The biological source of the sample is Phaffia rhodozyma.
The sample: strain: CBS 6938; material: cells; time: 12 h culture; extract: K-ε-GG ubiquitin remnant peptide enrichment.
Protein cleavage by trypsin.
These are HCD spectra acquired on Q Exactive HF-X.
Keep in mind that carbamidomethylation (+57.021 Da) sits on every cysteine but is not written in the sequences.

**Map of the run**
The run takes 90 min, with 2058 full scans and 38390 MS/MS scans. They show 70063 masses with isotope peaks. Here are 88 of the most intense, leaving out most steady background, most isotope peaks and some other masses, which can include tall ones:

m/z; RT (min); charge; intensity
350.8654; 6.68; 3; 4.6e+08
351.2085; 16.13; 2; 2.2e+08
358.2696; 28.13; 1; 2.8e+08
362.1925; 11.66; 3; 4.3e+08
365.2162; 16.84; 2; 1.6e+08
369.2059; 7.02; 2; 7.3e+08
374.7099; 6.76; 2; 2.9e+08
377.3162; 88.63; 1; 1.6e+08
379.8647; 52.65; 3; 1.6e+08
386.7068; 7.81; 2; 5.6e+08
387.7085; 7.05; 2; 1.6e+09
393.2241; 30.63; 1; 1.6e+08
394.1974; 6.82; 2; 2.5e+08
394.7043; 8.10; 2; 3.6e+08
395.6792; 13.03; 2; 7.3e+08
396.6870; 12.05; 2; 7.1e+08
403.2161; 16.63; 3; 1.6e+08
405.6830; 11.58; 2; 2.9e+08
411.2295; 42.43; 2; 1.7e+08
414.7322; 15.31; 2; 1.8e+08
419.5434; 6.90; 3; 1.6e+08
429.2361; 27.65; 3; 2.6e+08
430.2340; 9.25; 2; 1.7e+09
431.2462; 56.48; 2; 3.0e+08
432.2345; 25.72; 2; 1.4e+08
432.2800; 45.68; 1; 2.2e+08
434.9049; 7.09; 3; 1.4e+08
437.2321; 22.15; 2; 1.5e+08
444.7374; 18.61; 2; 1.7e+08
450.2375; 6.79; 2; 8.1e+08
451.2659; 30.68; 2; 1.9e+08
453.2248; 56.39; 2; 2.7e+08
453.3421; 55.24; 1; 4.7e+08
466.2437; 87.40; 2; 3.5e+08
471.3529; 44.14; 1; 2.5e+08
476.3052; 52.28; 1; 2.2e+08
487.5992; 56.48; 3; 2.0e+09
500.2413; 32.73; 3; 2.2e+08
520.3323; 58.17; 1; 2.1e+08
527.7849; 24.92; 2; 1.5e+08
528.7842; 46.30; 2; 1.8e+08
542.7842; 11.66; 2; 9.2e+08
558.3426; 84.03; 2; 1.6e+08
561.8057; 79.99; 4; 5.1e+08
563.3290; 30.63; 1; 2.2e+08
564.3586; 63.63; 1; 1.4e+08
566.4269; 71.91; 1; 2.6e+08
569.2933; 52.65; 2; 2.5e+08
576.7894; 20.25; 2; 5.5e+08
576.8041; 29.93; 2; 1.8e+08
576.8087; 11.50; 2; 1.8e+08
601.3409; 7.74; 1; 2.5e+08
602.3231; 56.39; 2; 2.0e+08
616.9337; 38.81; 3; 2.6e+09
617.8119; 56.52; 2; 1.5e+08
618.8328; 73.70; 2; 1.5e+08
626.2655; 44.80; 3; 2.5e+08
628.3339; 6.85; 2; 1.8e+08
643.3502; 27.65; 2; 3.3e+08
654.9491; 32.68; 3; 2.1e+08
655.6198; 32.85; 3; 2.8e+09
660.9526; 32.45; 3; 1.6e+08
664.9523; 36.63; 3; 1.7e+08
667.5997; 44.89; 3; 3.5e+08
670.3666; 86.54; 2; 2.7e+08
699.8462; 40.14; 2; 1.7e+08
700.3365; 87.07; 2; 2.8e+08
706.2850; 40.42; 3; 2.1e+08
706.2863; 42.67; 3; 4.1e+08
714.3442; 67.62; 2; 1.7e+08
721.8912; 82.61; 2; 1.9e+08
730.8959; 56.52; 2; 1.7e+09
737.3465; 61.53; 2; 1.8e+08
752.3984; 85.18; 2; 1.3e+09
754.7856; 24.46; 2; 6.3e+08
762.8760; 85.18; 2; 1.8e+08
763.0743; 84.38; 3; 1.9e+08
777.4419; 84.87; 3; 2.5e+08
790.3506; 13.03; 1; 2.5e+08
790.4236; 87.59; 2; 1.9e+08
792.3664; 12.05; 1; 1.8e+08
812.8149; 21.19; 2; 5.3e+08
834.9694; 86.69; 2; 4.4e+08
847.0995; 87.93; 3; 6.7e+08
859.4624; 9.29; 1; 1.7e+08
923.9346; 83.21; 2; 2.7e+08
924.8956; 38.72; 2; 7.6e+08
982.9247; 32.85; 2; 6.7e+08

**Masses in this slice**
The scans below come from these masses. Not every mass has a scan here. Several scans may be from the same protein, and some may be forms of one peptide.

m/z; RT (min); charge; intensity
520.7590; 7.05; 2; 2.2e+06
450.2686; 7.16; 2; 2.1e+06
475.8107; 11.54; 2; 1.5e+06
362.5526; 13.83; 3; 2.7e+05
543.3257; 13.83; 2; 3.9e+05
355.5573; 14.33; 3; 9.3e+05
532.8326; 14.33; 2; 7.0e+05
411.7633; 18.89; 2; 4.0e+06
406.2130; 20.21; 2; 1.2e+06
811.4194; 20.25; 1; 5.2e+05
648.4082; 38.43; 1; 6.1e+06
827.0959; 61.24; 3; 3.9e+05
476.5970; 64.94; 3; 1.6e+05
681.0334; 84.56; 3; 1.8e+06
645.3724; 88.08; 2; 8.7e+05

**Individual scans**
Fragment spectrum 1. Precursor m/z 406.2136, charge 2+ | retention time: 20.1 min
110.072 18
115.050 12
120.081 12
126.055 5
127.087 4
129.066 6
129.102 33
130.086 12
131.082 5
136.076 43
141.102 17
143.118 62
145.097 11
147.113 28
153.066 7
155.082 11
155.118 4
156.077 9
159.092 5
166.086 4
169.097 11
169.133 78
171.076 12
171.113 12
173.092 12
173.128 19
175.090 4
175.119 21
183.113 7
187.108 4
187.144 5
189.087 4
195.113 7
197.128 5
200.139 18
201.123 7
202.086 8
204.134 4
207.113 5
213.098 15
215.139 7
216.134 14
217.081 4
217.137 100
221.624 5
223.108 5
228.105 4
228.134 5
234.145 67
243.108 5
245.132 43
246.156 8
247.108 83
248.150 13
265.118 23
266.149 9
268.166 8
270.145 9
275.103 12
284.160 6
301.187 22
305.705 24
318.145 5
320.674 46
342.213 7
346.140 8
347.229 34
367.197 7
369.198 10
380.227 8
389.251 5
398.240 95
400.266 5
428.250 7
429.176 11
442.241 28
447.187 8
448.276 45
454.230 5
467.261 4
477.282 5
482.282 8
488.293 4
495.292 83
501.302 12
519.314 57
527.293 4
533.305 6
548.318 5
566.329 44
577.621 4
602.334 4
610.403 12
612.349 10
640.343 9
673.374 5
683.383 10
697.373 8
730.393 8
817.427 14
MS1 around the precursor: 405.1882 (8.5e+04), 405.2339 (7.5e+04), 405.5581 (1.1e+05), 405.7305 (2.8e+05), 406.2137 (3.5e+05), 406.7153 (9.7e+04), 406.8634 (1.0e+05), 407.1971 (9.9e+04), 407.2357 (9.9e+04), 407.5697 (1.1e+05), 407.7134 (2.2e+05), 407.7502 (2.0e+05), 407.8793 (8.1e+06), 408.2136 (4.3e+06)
Proposed peptide: EYATLSK, probable, 90%
Source protein: Large ribosomal subunit protein eL34 (A0A0F7SRT2, Phaffia rhodozyma)
Peak identities:
129.10: y(1)-H2O
130.09: y(1)-NH3
136.08: imm Y
147.11: y(1)
216.13: y(2)-H2O
234.15: y(2)
265.12: a(2)
275.10: b(2)-H2O
346.14: b(3)-H2O
347.23: y(3)
447.19: b(4)-H2O
448.28: y(4)
501.30: y(5)-H2O
519.31: y(5)
Probably co-isolated: IMAPPPGK [z=2] - y(2) 204.13, b(2) 245.13, y(3) 301.19, y(4) 398.24, y(5) 495.29, y(6) 566.33, y(7) 697.37

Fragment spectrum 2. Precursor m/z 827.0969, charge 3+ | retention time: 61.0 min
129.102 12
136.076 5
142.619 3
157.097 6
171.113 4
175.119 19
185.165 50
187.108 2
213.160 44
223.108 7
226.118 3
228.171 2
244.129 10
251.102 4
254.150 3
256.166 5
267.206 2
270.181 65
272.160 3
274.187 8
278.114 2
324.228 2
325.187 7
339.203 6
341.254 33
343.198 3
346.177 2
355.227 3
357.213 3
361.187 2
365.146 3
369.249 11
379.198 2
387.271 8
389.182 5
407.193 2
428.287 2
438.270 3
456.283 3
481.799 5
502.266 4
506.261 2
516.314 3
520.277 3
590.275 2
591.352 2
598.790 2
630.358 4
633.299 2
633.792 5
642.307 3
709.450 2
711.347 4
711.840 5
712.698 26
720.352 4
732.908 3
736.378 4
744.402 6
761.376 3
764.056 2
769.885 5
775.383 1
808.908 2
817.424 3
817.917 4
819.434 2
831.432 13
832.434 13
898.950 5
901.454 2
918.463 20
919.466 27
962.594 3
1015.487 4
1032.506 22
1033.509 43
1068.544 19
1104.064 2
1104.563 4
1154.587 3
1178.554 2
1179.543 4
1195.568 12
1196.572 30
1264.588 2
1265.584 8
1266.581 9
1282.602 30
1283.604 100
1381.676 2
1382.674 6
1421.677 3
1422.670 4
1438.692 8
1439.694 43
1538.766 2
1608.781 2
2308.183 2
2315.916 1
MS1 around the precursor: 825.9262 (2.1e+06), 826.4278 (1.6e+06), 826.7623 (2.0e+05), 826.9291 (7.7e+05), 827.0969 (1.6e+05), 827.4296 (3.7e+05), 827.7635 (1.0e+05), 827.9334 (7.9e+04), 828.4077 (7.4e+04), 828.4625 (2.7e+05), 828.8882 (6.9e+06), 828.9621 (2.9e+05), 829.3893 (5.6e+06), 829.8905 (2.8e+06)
Proposed peptide: VATAPK(gg)CGDCGTALPGVPALRPR as its M+1 isotope, probable, 90%
Source protein: Large ribosomal subunit protein eL34 (A0A0F7SRT2, Phaffia rhodozyma)
Peak identities:
171.11: b(2)
175.12: y(1)
254.15: b(3)-H2O
272.16: b(3)
325.19: b(4)-H2O
343.20: b(4)
355.23: y(6)++
481.80: y(9)++
709.45: y(6)
732.91: y(14)++
736.38: y(20)+++
898.95: y(17)++
962.59: y(9)
1068.54: y(19)++
1104.06: b(21)++
1104.56: b(21)++ isotope
1154.59: y(21)++
2308.18: y(21)

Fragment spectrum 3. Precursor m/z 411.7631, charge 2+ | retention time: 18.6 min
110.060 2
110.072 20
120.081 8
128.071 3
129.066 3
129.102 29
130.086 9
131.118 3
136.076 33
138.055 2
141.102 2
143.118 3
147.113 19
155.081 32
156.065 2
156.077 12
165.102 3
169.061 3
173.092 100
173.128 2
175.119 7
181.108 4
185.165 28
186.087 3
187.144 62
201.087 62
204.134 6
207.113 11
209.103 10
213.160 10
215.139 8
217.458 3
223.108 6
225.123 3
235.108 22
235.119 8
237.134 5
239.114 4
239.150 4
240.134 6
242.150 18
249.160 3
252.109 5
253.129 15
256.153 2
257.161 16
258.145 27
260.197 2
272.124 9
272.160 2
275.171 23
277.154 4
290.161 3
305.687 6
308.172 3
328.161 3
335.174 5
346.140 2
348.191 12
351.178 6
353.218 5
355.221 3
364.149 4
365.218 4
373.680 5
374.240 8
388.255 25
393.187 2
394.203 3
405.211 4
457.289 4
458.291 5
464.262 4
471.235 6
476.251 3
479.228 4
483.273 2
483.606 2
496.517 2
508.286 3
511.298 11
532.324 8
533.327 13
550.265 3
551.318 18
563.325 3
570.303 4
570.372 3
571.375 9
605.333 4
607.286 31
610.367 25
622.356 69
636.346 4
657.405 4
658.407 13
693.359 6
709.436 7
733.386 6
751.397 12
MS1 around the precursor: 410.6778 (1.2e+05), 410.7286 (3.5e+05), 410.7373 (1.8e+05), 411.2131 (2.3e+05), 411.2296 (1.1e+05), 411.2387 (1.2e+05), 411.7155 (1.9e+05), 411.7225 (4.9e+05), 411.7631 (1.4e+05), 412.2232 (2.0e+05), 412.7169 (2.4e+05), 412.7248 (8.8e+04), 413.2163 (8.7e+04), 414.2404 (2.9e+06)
Proposed peptide: LVVHNLK, confident, 99%
Source protein: Large ribosomal subunit protein eL34 (A0A0F7SRT2, Phaffia rhodozyma)
Peak identities:
110.07: imm H
129.10: y(1)-H2O
130.09: y(1)-NH3
147.11: y(1)
185.17: a(2)
213.16: b(2)
256.15: y(4)++
260.20: y(2)
305.69: y(5)++
355.22: y(6)++
374.24: y(3)
511.30: y(4)
563.33: b(5)
610.37: y(5)
658.41: b(6)-H2O
709.44: y(6)
Probably co-isolated: TLGAGSMGK [z=2] - y(2) 204.13, b(2) 215.14, b(3) 272.16, y(3) 335.17, y(5) 479.23, y(6) 550.27, y(7) 607.29

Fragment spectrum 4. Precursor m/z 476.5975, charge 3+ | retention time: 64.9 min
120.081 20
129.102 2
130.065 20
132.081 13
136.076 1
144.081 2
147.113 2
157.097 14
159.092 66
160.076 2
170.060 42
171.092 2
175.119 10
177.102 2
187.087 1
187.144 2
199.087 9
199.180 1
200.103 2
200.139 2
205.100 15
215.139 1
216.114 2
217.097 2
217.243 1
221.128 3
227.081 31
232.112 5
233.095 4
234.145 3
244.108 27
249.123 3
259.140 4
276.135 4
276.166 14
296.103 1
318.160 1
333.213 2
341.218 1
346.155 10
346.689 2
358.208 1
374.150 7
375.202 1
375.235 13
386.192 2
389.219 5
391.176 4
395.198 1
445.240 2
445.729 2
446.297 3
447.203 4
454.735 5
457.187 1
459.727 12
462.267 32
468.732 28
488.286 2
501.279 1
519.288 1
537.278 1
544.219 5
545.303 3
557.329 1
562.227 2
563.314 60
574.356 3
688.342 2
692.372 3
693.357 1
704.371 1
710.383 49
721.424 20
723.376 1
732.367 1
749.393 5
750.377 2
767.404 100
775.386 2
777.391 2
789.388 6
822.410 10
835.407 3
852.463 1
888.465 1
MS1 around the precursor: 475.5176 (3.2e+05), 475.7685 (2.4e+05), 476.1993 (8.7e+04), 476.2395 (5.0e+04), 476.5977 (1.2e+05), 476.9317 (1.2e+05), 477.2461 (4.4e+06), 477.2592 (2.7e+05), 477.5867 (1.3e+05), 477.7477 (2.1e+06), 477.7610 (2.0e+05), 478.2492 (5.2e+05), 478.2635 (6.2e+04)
Proposed peptide: AQNILLTHFSQR, likely, 75%
Source protein: ribonuclease Z (A0A0F7SU75, Phaffia rhodozyma), if the peptide is right
Peak identities:
120.08: imm F
175.12: y(1)
200.10: b(2)
501.28: y(8)++
537.28: y(4)
775.39: y(6)
888.47: y(7)
Probably co-isolated: WGFTSVTR [z=2] - b(2) 244.11, y(2) 276.17, y(3) 375.24, b(3) 391.18, y(4) 462.27, y(5) 563.31, y(6) 710.38, y(7) 767.40

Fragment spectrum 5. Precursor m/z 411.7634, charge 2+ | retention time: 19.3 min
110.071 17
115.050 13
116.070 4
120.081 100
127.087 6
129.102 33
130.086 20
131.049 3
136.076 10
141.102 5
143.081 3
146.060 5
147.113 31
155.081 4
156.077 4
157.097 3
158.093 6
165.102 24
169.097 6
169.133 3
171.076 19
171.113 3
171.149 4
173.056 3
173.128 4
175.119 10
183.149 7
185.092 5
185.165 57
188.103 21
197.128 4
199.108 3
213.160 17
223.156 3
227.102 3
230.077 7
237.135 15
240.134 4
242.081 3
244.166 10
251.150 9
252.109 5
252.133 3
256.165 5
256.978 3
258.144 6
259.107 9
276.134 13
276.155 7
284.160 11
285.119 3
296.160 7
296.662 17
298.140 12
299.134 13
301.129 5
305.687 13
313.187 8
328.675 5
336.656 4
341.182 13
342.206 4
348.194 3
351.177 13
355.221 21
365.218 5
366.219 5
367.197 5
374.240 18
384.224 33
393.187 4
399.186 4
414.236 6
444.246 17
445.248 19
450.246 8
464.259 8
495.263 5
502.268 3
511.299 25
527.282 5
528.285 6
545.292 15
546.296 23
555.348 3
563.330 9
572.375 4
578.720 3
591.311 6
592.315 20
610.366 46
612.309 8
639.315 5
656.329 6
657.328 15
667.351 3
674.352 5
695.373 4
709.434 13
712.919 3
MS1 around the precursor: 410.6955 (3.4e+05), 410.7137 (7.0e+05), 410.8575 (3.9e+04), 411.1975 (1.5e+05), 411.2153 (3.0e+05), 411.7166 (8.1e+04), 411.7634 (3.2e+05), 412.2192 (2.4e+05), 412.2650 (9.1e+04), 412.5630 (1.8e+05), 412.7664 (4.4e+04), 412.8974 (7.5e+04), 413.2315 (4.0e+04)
The same precursor as scan 3. Recurring here: scan 3's b(5), y(1), y(3), y(4), y(5), y(5)++, y(6) and y(6)++.
Proposed peptide: LVVHNLK, probable, 95%
Source protein: Large ribosomal subunit protein eL34 (A0A0F7SRT2, Phaffia rhodozyma)
Peak identities:
110.07: imm H
129.10: y(1)-H2O
130.09: y(1)-NH3
147.11: y(1)
185.17: a(2)
213.16: b(2)
305.69: y(5)++
351.18: int(VHN)
355.22: y(6)++
374.24: y(3)
450.25: int(VVHN)
464.26: int(VHNL)
511.30: y(4)
563.33: b(5)
610.37: y(5)
709.43: y(6)

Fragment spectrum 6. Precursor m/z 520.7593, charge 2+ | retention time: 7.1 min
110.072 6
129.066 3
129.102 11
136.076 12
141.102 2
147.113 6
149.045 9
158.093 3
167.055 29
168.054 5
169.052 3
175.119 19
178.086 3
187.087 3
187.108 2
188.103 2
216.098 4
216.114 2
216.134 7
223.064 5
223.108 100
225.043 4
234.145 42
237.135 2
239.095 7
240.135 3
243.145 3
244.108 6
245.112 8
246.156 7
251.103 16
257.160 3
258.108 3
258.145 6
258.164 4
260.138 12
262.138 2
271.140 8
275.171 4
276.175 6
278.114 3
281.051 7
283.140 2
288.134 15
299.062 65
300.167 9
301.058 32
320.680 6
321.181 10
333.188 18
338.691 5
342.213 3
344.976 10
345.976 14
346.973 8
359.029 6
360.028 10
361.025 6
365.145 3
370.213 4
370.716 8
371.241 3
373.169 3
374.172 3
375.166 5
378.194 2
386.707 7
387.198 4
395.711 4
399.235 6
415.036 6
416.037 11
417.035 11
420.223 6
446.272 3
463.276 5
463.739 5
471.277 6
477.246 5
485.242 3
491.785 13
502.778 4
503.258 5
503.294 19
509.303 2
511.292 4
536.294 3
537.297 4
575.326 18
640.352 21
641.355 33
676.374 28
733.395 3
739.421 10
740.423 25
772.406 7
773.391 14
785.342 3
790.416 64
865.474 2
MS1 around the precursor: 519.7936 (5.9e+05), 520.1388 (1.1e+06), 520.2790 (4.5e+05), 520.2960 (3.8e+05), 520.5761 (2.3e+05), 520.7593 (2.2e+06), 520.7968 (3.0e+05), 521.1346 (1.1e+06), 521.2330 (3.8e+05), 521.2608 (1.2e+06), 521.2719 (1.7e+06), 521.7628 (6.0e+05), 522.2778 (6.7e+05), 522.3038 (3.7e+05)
Proposed peptide: SYNTK(gg)SAR, confident, 99%
Source protein: Large ribosomal subunit protein eL34 (A0A0F7SRT2, Phaffia rhodozyma)
Peak identities:
136.08: imm Y
158.09: y(1)-NH3
175.12: y(1)
223.11: a(2)
246.16: y(2)
251.10: b(2)
333.19: y(3)
338.69: y(5)++
365.15: b(3)
386.71: y(6)-H2O++
387.20: y(6)-NH3++
395.71: y(6)++
477.25: y(7)++
575.33: y(4)
676.37: y(5)
772.41: y(6)-H2O
773.39: y(6)-NH3
790.42: y(6)

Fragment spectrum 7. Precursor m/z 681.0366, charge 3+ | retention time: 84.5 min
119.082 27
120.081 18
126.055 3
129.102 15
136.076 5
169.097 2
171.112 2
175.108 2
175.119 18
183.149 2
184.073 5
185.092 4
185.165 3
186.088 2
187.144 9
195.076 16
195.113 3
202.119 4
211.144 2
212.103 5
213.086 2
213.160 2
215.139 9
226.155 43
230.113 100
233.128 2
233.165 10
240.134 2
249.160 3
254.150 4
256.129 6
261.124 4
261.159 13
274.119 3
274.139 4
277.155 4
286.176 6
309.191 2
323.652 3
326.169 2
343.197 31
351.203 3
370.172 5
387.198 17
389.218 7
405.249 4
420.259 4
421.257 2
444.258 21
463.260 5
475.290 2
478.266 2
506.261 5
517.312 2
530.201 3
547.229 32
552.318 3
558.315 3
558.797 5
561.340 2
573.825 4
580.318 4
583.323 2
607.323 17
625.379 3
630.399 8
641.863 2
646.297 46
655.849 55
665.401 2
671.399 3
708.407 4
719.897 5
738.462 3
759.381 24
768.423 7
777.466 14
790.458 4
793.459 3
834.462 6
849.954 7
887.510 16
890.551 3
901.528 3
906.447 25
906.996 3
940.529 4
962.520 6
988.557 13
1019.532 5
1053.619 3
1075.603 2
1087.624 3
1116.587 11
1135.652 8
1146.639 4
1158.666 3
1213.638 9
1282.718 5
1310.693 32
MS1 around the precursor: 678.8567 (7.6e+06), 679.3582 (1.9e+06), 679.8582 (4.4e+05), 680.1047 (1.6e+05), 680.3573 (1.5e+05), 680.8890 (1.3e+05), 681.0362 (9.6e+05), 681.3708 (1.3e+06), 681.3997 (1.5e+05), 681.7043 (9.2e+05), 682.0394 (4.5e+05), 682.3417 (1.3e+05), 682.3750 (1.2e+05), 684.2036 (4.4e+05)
Proposed peptide: TQIYPKPPPLFIVCPDR, confident, 99%
Source protein: ribonuclease Z (A0A0F7SU75, Phaffia rhodozyma)
Peak identities:
120.08: imm F
136.08: imm Y
175.12: y(1)
183.15: int(PL-CO)
185.17: int(IV-CO)
195.11: int(PP)
202.12: a(2)
211.14: int(PL)
212.10: b(2)-H2O
213.09: b(2)-NH3
213.16: int(IV)
226.16: int(PK)
230.11: b(2)
233.13: int(YP-CO)
233.17: int(LF-CO)
249.16: int(IY-CO)
261.12: int(YP)
261.16: int(LF)
274.12: y(4)++
277.16: int(IY)
323.65: y(5)++
326.17: b(3)-NH3
343.20: b(3)
370.17: y(3)-NH3
387.20: y(3)
389.22: int(YPK)
405.25: int(PPPL)
420.26: int(PKPP)
463.26: b(8)++
478.27: a(4)
506.26: b(4)
517.31: int(PKPPP)
530.20: y(4)-NH3
547.23: y(4)
552.32: int(PPPLF)
558.80: y(9)++
607.32: y(10)++
630.40: int(PKPPPL)
641.86: b(11)++
646.30: y(5)
655.85: y(11)++
665.40: int(PPPLFI)
719.90: y(12)++
759.38: y(6)
768.42: y(13)++
849.95: y(14)++
906.45: y(7)
1019.53: y(8)
1116.59: y(9)
1135.65: b(10)
1213.64: y(10)
1282.72: b(11)
1310.69: y(11)
Probably co-isolated: TTAVSYISHLLR [z=2] - b(3) 274.14, y(5) 625.38, y(6) 738.46, y(7) 901.53, y(8) 988.56, y(9) 1087.62, y(10) 1158.67

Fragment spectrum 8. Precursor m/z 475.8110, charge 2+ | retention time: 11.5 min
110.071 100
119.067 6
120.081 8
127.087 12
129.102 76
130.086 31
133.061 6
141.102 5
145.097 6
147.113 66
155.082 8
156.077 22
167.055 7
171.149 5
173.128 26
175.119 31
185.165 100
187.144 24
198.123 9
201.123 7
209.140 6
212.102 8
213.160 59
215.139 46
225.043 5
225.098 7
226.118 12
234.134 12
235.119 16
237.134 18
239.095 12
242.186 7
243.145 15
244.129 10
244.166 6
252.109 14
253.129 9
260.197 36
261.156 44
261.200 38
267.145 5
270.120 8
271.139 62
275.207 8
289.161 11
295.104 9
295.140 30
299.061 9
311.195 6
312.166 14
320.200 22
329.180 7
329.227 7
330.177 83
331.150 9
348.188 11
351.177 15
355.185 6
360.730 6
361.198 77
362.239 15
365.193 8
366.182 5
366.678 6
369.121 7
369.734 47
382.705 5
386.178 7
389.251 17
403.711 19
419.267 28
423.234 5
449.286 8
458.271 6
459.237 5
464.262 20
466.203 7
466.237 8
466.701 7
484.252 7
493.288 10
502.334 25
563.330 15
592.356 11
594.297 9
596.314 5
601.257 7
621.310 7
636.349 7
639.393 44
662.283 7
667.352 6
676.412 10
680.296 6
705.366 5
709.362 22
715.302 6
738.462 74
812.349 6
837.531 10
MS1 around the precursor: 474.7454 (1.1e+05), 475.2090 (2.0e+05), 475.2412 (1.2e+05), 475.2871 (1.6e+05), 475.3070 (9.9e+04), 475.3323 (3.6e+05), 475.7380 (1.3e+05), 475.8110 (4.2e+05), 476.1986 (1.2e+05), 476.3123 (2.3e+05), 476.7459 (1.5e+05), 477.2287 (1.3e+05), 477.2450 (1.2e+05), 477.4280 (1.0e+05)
Compared with scan 5, this peptide measures about 128.10 Da heavier. Recurring here: that scan's b(2), b(5) and y(1). Shifted by that mass, divided by the ion's charge: scan 5's y(3) to 502.33 (y(4) here), y(4) to 639.39 (y(5) here), y(5) to 738.46 (y(6) here), y(5)++ to 369.73 (y(6)++ here), y(6) to 837.53 (y(7) here).
Proposed peptide: LVVHNLKK, confident, 99%
Source protein: Large ribosomal subunit protein eL34 (A0A0F7SRT2, Phaffia rhodozyma)
Peak identities:
110.07: imm H
129.10: y(1)-H2O
130.09: y(1)-NH3
147.11: y(1)
185.17: a(2)
213.16: b(2)
275.21: y(2)
320.20: y(5)++
351.18: int(VHN)
365.19: int(HNL)
369.73: y(6)++
419.27: y(7)++
449.29: b(4)
464.26: int(VHNL)
493.29: int(HNLK)
502.33: y(4)
563.33: b(5)
639.39: y(5)
676.41: b(6)
738.46: y(6)
837.53: y(7)

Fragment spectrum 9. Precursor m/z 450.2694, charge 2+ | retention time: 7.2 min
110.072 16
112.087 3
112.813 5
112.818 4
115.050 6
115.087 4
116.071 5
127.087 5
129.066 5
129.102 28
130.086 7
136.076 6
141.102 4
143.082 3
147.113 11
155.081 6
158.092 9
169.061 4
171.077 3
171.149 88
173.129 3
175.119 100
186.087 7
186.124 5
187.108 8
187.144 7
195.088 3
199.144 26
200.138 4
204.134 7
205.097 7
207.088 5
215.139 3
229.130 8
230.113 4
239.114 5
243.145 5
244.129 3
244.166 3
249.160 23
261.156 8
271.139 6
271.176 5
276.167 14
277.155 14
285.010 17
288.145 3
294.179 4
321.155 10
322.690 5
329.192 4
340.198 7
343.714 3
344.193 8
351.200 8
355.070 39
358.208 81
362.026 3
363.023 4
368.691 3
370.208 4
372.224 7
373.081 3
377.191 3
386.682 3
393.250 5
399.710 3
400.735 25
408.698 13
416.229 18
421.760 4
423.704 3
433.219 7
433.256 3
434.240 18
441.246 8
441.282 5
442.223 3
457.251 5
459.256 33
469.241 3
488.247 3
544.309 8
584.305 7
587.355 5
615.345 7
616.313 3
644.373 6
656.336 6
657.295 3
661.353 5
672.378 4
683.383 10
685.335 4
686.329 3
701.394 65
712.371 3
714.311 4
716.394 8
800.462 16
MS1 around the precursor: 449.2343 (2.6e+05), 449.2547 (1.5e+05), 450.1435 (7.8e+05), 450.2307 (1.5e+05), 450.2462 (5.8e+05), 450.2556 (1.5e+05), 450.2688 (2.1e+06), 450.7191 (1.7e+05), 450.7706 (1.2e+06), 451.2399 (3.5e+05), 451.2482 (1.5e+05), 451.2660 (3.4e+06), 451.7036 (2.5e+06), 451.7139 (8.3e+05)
Proposed peptide: VVK(gg)TPGGK, confident, 99%
Source protein: Large ribosomal subunit protein eL34 (A0A0F7SRT2, Phaffia rhodozyma)
Peak identities:
129.10: y(1)-H2O
130.09: y(1)-NH3
147.11: y(1)
171.15: a(2)
186.12: y(2)-H2O
187.11: y(2)-NH3
199.14: b(2)
204.13: y(2)
243.15: y(3)-H2O
244.13: y(3)-NH3
261.16: y(3)
340.20: y(4)-H2O
351.20: y(6)++
358.21: y(4)
400.74: y(7)++
441.25: y(5)-H2O
441.28: b(3)
459.26: y(5)
683.38: y(6)-H2O
701.39: y(6)
800.46: y(7)

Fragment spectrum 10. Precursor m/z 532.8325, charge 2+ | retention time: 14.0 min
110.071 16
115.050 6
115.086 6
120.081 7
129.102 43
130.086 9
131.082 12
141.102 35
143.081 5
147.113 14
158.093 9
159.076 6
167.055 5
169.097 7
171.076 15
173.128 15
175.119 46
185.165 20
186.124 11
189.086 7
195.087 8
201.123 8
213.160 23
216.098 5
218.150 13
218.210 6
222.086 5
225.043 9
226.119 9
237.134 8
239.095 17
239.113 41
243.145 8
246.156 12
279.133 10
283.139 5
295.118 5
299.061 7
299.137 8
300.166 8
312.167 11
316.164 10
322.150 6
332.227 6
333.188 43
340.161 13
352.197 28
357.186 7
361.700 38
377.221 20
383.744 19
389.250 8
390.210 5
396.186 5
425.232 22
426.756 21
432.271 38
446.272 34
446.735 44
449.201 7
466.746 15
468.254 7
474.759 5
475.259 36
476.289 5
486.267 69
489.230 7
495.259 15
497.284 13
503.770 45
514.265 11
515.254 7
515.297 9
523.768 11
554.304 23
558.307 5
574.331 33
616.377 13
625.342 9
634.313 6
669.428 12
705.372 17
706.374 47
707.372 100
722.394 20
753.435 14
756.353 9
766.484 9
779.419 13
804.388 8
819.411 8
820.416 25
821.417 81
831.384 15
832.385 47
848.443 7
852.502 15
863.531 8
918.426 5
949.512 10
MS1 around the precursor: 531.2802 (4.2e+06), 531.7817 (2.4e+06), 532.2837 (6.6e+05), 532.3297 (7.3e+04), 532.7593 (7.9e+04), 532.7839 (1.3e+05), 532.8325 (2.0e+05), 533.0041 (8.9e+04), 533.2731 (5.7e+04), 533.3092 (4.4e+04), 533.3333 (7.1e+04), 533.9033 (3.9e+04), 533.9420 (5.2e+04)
Relative to scan 8, the neutral mass is about 114.04 Da heavier. The peaks in common include that scan's b(2) and y(1). Moved by the same mass, divided by the ion's charge: scan 8's y(2) to 389.25, y(4) to 616.38, y(5) to 753.44, y(5)++ to 377.22, y(6) to 852.50.
Proposed peptide: LVVHNLK(gg)K, probable, 90%
Source protein: Large ribosomal subunit protein eL34 (A0A0F7SRT2, Phaffia rhodozyma)
Peak identities:
110.07: imm H
129.10: y(1)-H2O
130.09: y(1)-NH3
147.11: y(1)
185.17: a(2)
213.16: b(2)
377.22: y(5)++
389.25: y(2)
426.76: y(6)++
476.29: y(7)++
616.38: y(4)
753.44: y(5)
852.50: y(6)

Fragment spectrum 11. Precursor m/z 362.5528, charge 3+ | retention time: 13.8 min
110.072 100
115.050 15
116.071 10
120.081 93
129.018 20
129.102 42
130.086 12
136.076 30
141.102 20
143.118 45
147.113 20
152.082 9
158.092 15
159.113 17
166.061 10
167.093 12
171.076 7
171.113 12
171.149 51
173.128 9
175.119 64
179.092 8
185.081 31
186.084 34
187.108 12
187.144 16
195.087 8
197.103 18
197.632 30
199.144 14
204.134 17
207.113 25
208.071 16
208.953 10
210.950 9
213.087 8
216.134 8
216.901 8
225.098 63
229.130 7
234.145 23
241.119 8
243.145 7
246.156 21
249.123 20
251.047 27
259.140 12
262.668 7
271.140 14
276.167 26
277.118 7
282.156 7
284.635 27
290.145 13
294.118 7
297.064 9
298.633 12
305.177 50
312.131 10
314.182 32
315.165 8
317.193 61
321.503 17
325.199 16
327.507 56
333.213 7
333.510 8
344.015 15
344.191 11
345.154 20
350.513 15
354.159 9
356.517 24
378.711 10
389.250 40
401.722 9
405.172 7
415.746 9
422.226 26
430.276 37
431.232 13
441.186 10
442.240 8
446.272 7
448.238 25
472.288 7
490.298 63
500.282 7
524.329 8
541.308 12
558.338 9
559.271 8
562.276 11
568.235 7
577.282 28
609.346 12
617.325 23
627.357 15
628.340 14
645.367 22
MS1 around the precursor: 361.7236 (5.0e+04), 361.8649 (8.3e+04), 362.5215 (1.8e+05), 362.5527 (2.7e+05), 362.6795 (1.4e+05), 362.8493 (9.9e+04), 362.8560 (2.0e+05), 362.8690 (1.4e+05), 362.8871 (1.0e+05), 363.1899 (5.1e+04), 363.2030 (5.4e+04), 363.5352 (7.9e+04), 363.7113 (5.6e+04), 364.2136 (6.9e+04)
Proposed peptide: VVK(gg)SQLAAR, confident, 99%
Source protein: Large ribosomal subunit protein eL34 (A0A0F7SRT2, Phaffia rhodozyma)
Peak identities:
158.09: y(1)-NH3
171.15: a(2)
175.12: y(1)
199.14: b(2)
229.13: y(2)-NH3
246.16: y(2)
314.18: y(6)-H2O++
317.19: y(3)
430.28: y(4)
541.31: y(5)-NH3
558.34: y(5)
627.36: y(6)-H2O
628.34: y(6)-NH3
645.37: y(6)

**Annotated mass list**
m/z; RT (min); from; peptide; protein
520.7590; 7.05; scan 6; SYNTK(gg)SAR; Large ribosomal subunit protein eL34 (A0A0F7SRT2)
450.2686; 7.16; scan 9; VVK(gg)TPGGK; Large ribosomal subunit protein eL34 (A0A0F7SRT2)
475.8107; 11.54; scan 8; LVVHNLKK; Large ribosomal subunit protein eL34 (A0A0F7SRT2)
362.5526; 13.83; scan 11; VVK(gg)SQLAAR; Large ribosomal subunit protein eL34 (A0A0F7SRT2)
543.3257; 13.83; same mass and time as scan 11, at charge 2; VVK(gg)SQLAAR; Large ribosomal subunit protein eL34 (A0A0F7SRT2)
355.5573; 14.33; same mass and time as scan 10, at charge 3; LVVHNLK(gg)K; Large ribosomal subunit protein eL34 (A0A0F7SRT2)
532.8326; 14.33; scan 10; LVVHNLK(gg)K; Large ribosomal subunit protein eL34 (A0A0F7SRT2)
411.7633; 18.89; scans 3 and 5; LVVHNLK; Large ribosomal subunit protein eL34 (A0A0F7SRT2)
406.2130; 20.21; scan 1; EYATLSK; Large ribosomal subunit protein eL34 (A0A0F7SRT2)
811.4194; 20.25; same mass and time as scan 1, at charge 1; EYATLSK; Large ribosomal subunit protein eL34 (A0A0F7SRT2)
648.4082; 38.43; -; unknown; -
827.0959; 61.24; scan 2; VATAPK(gg)CGDCGTALPGVPALRPR as its M+1 isotope; Large ribosomal subunit protein eL34 (A0A0F7SRT2)
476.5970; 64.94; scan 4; AQNILLTHFSQR (uncertain); ribonuclease Z (A0A0F7SU75), if the peptide is right
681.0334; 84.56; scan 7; TQIYPKPPPLFIVCPDR; ribonuclease Z (A0A0F7SU75)
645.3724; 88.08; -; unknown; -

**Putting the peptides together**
- Scans 1, 2, 3, 5, 6, 8, 9, 10 and 11: 7 peptides of Large ribosomal subunit protein eL34 (A0A0F7SRT2, Phaffia rhodozyma). These scans cover residues 12-19, 22-67 and 104-112 of its 113 residues.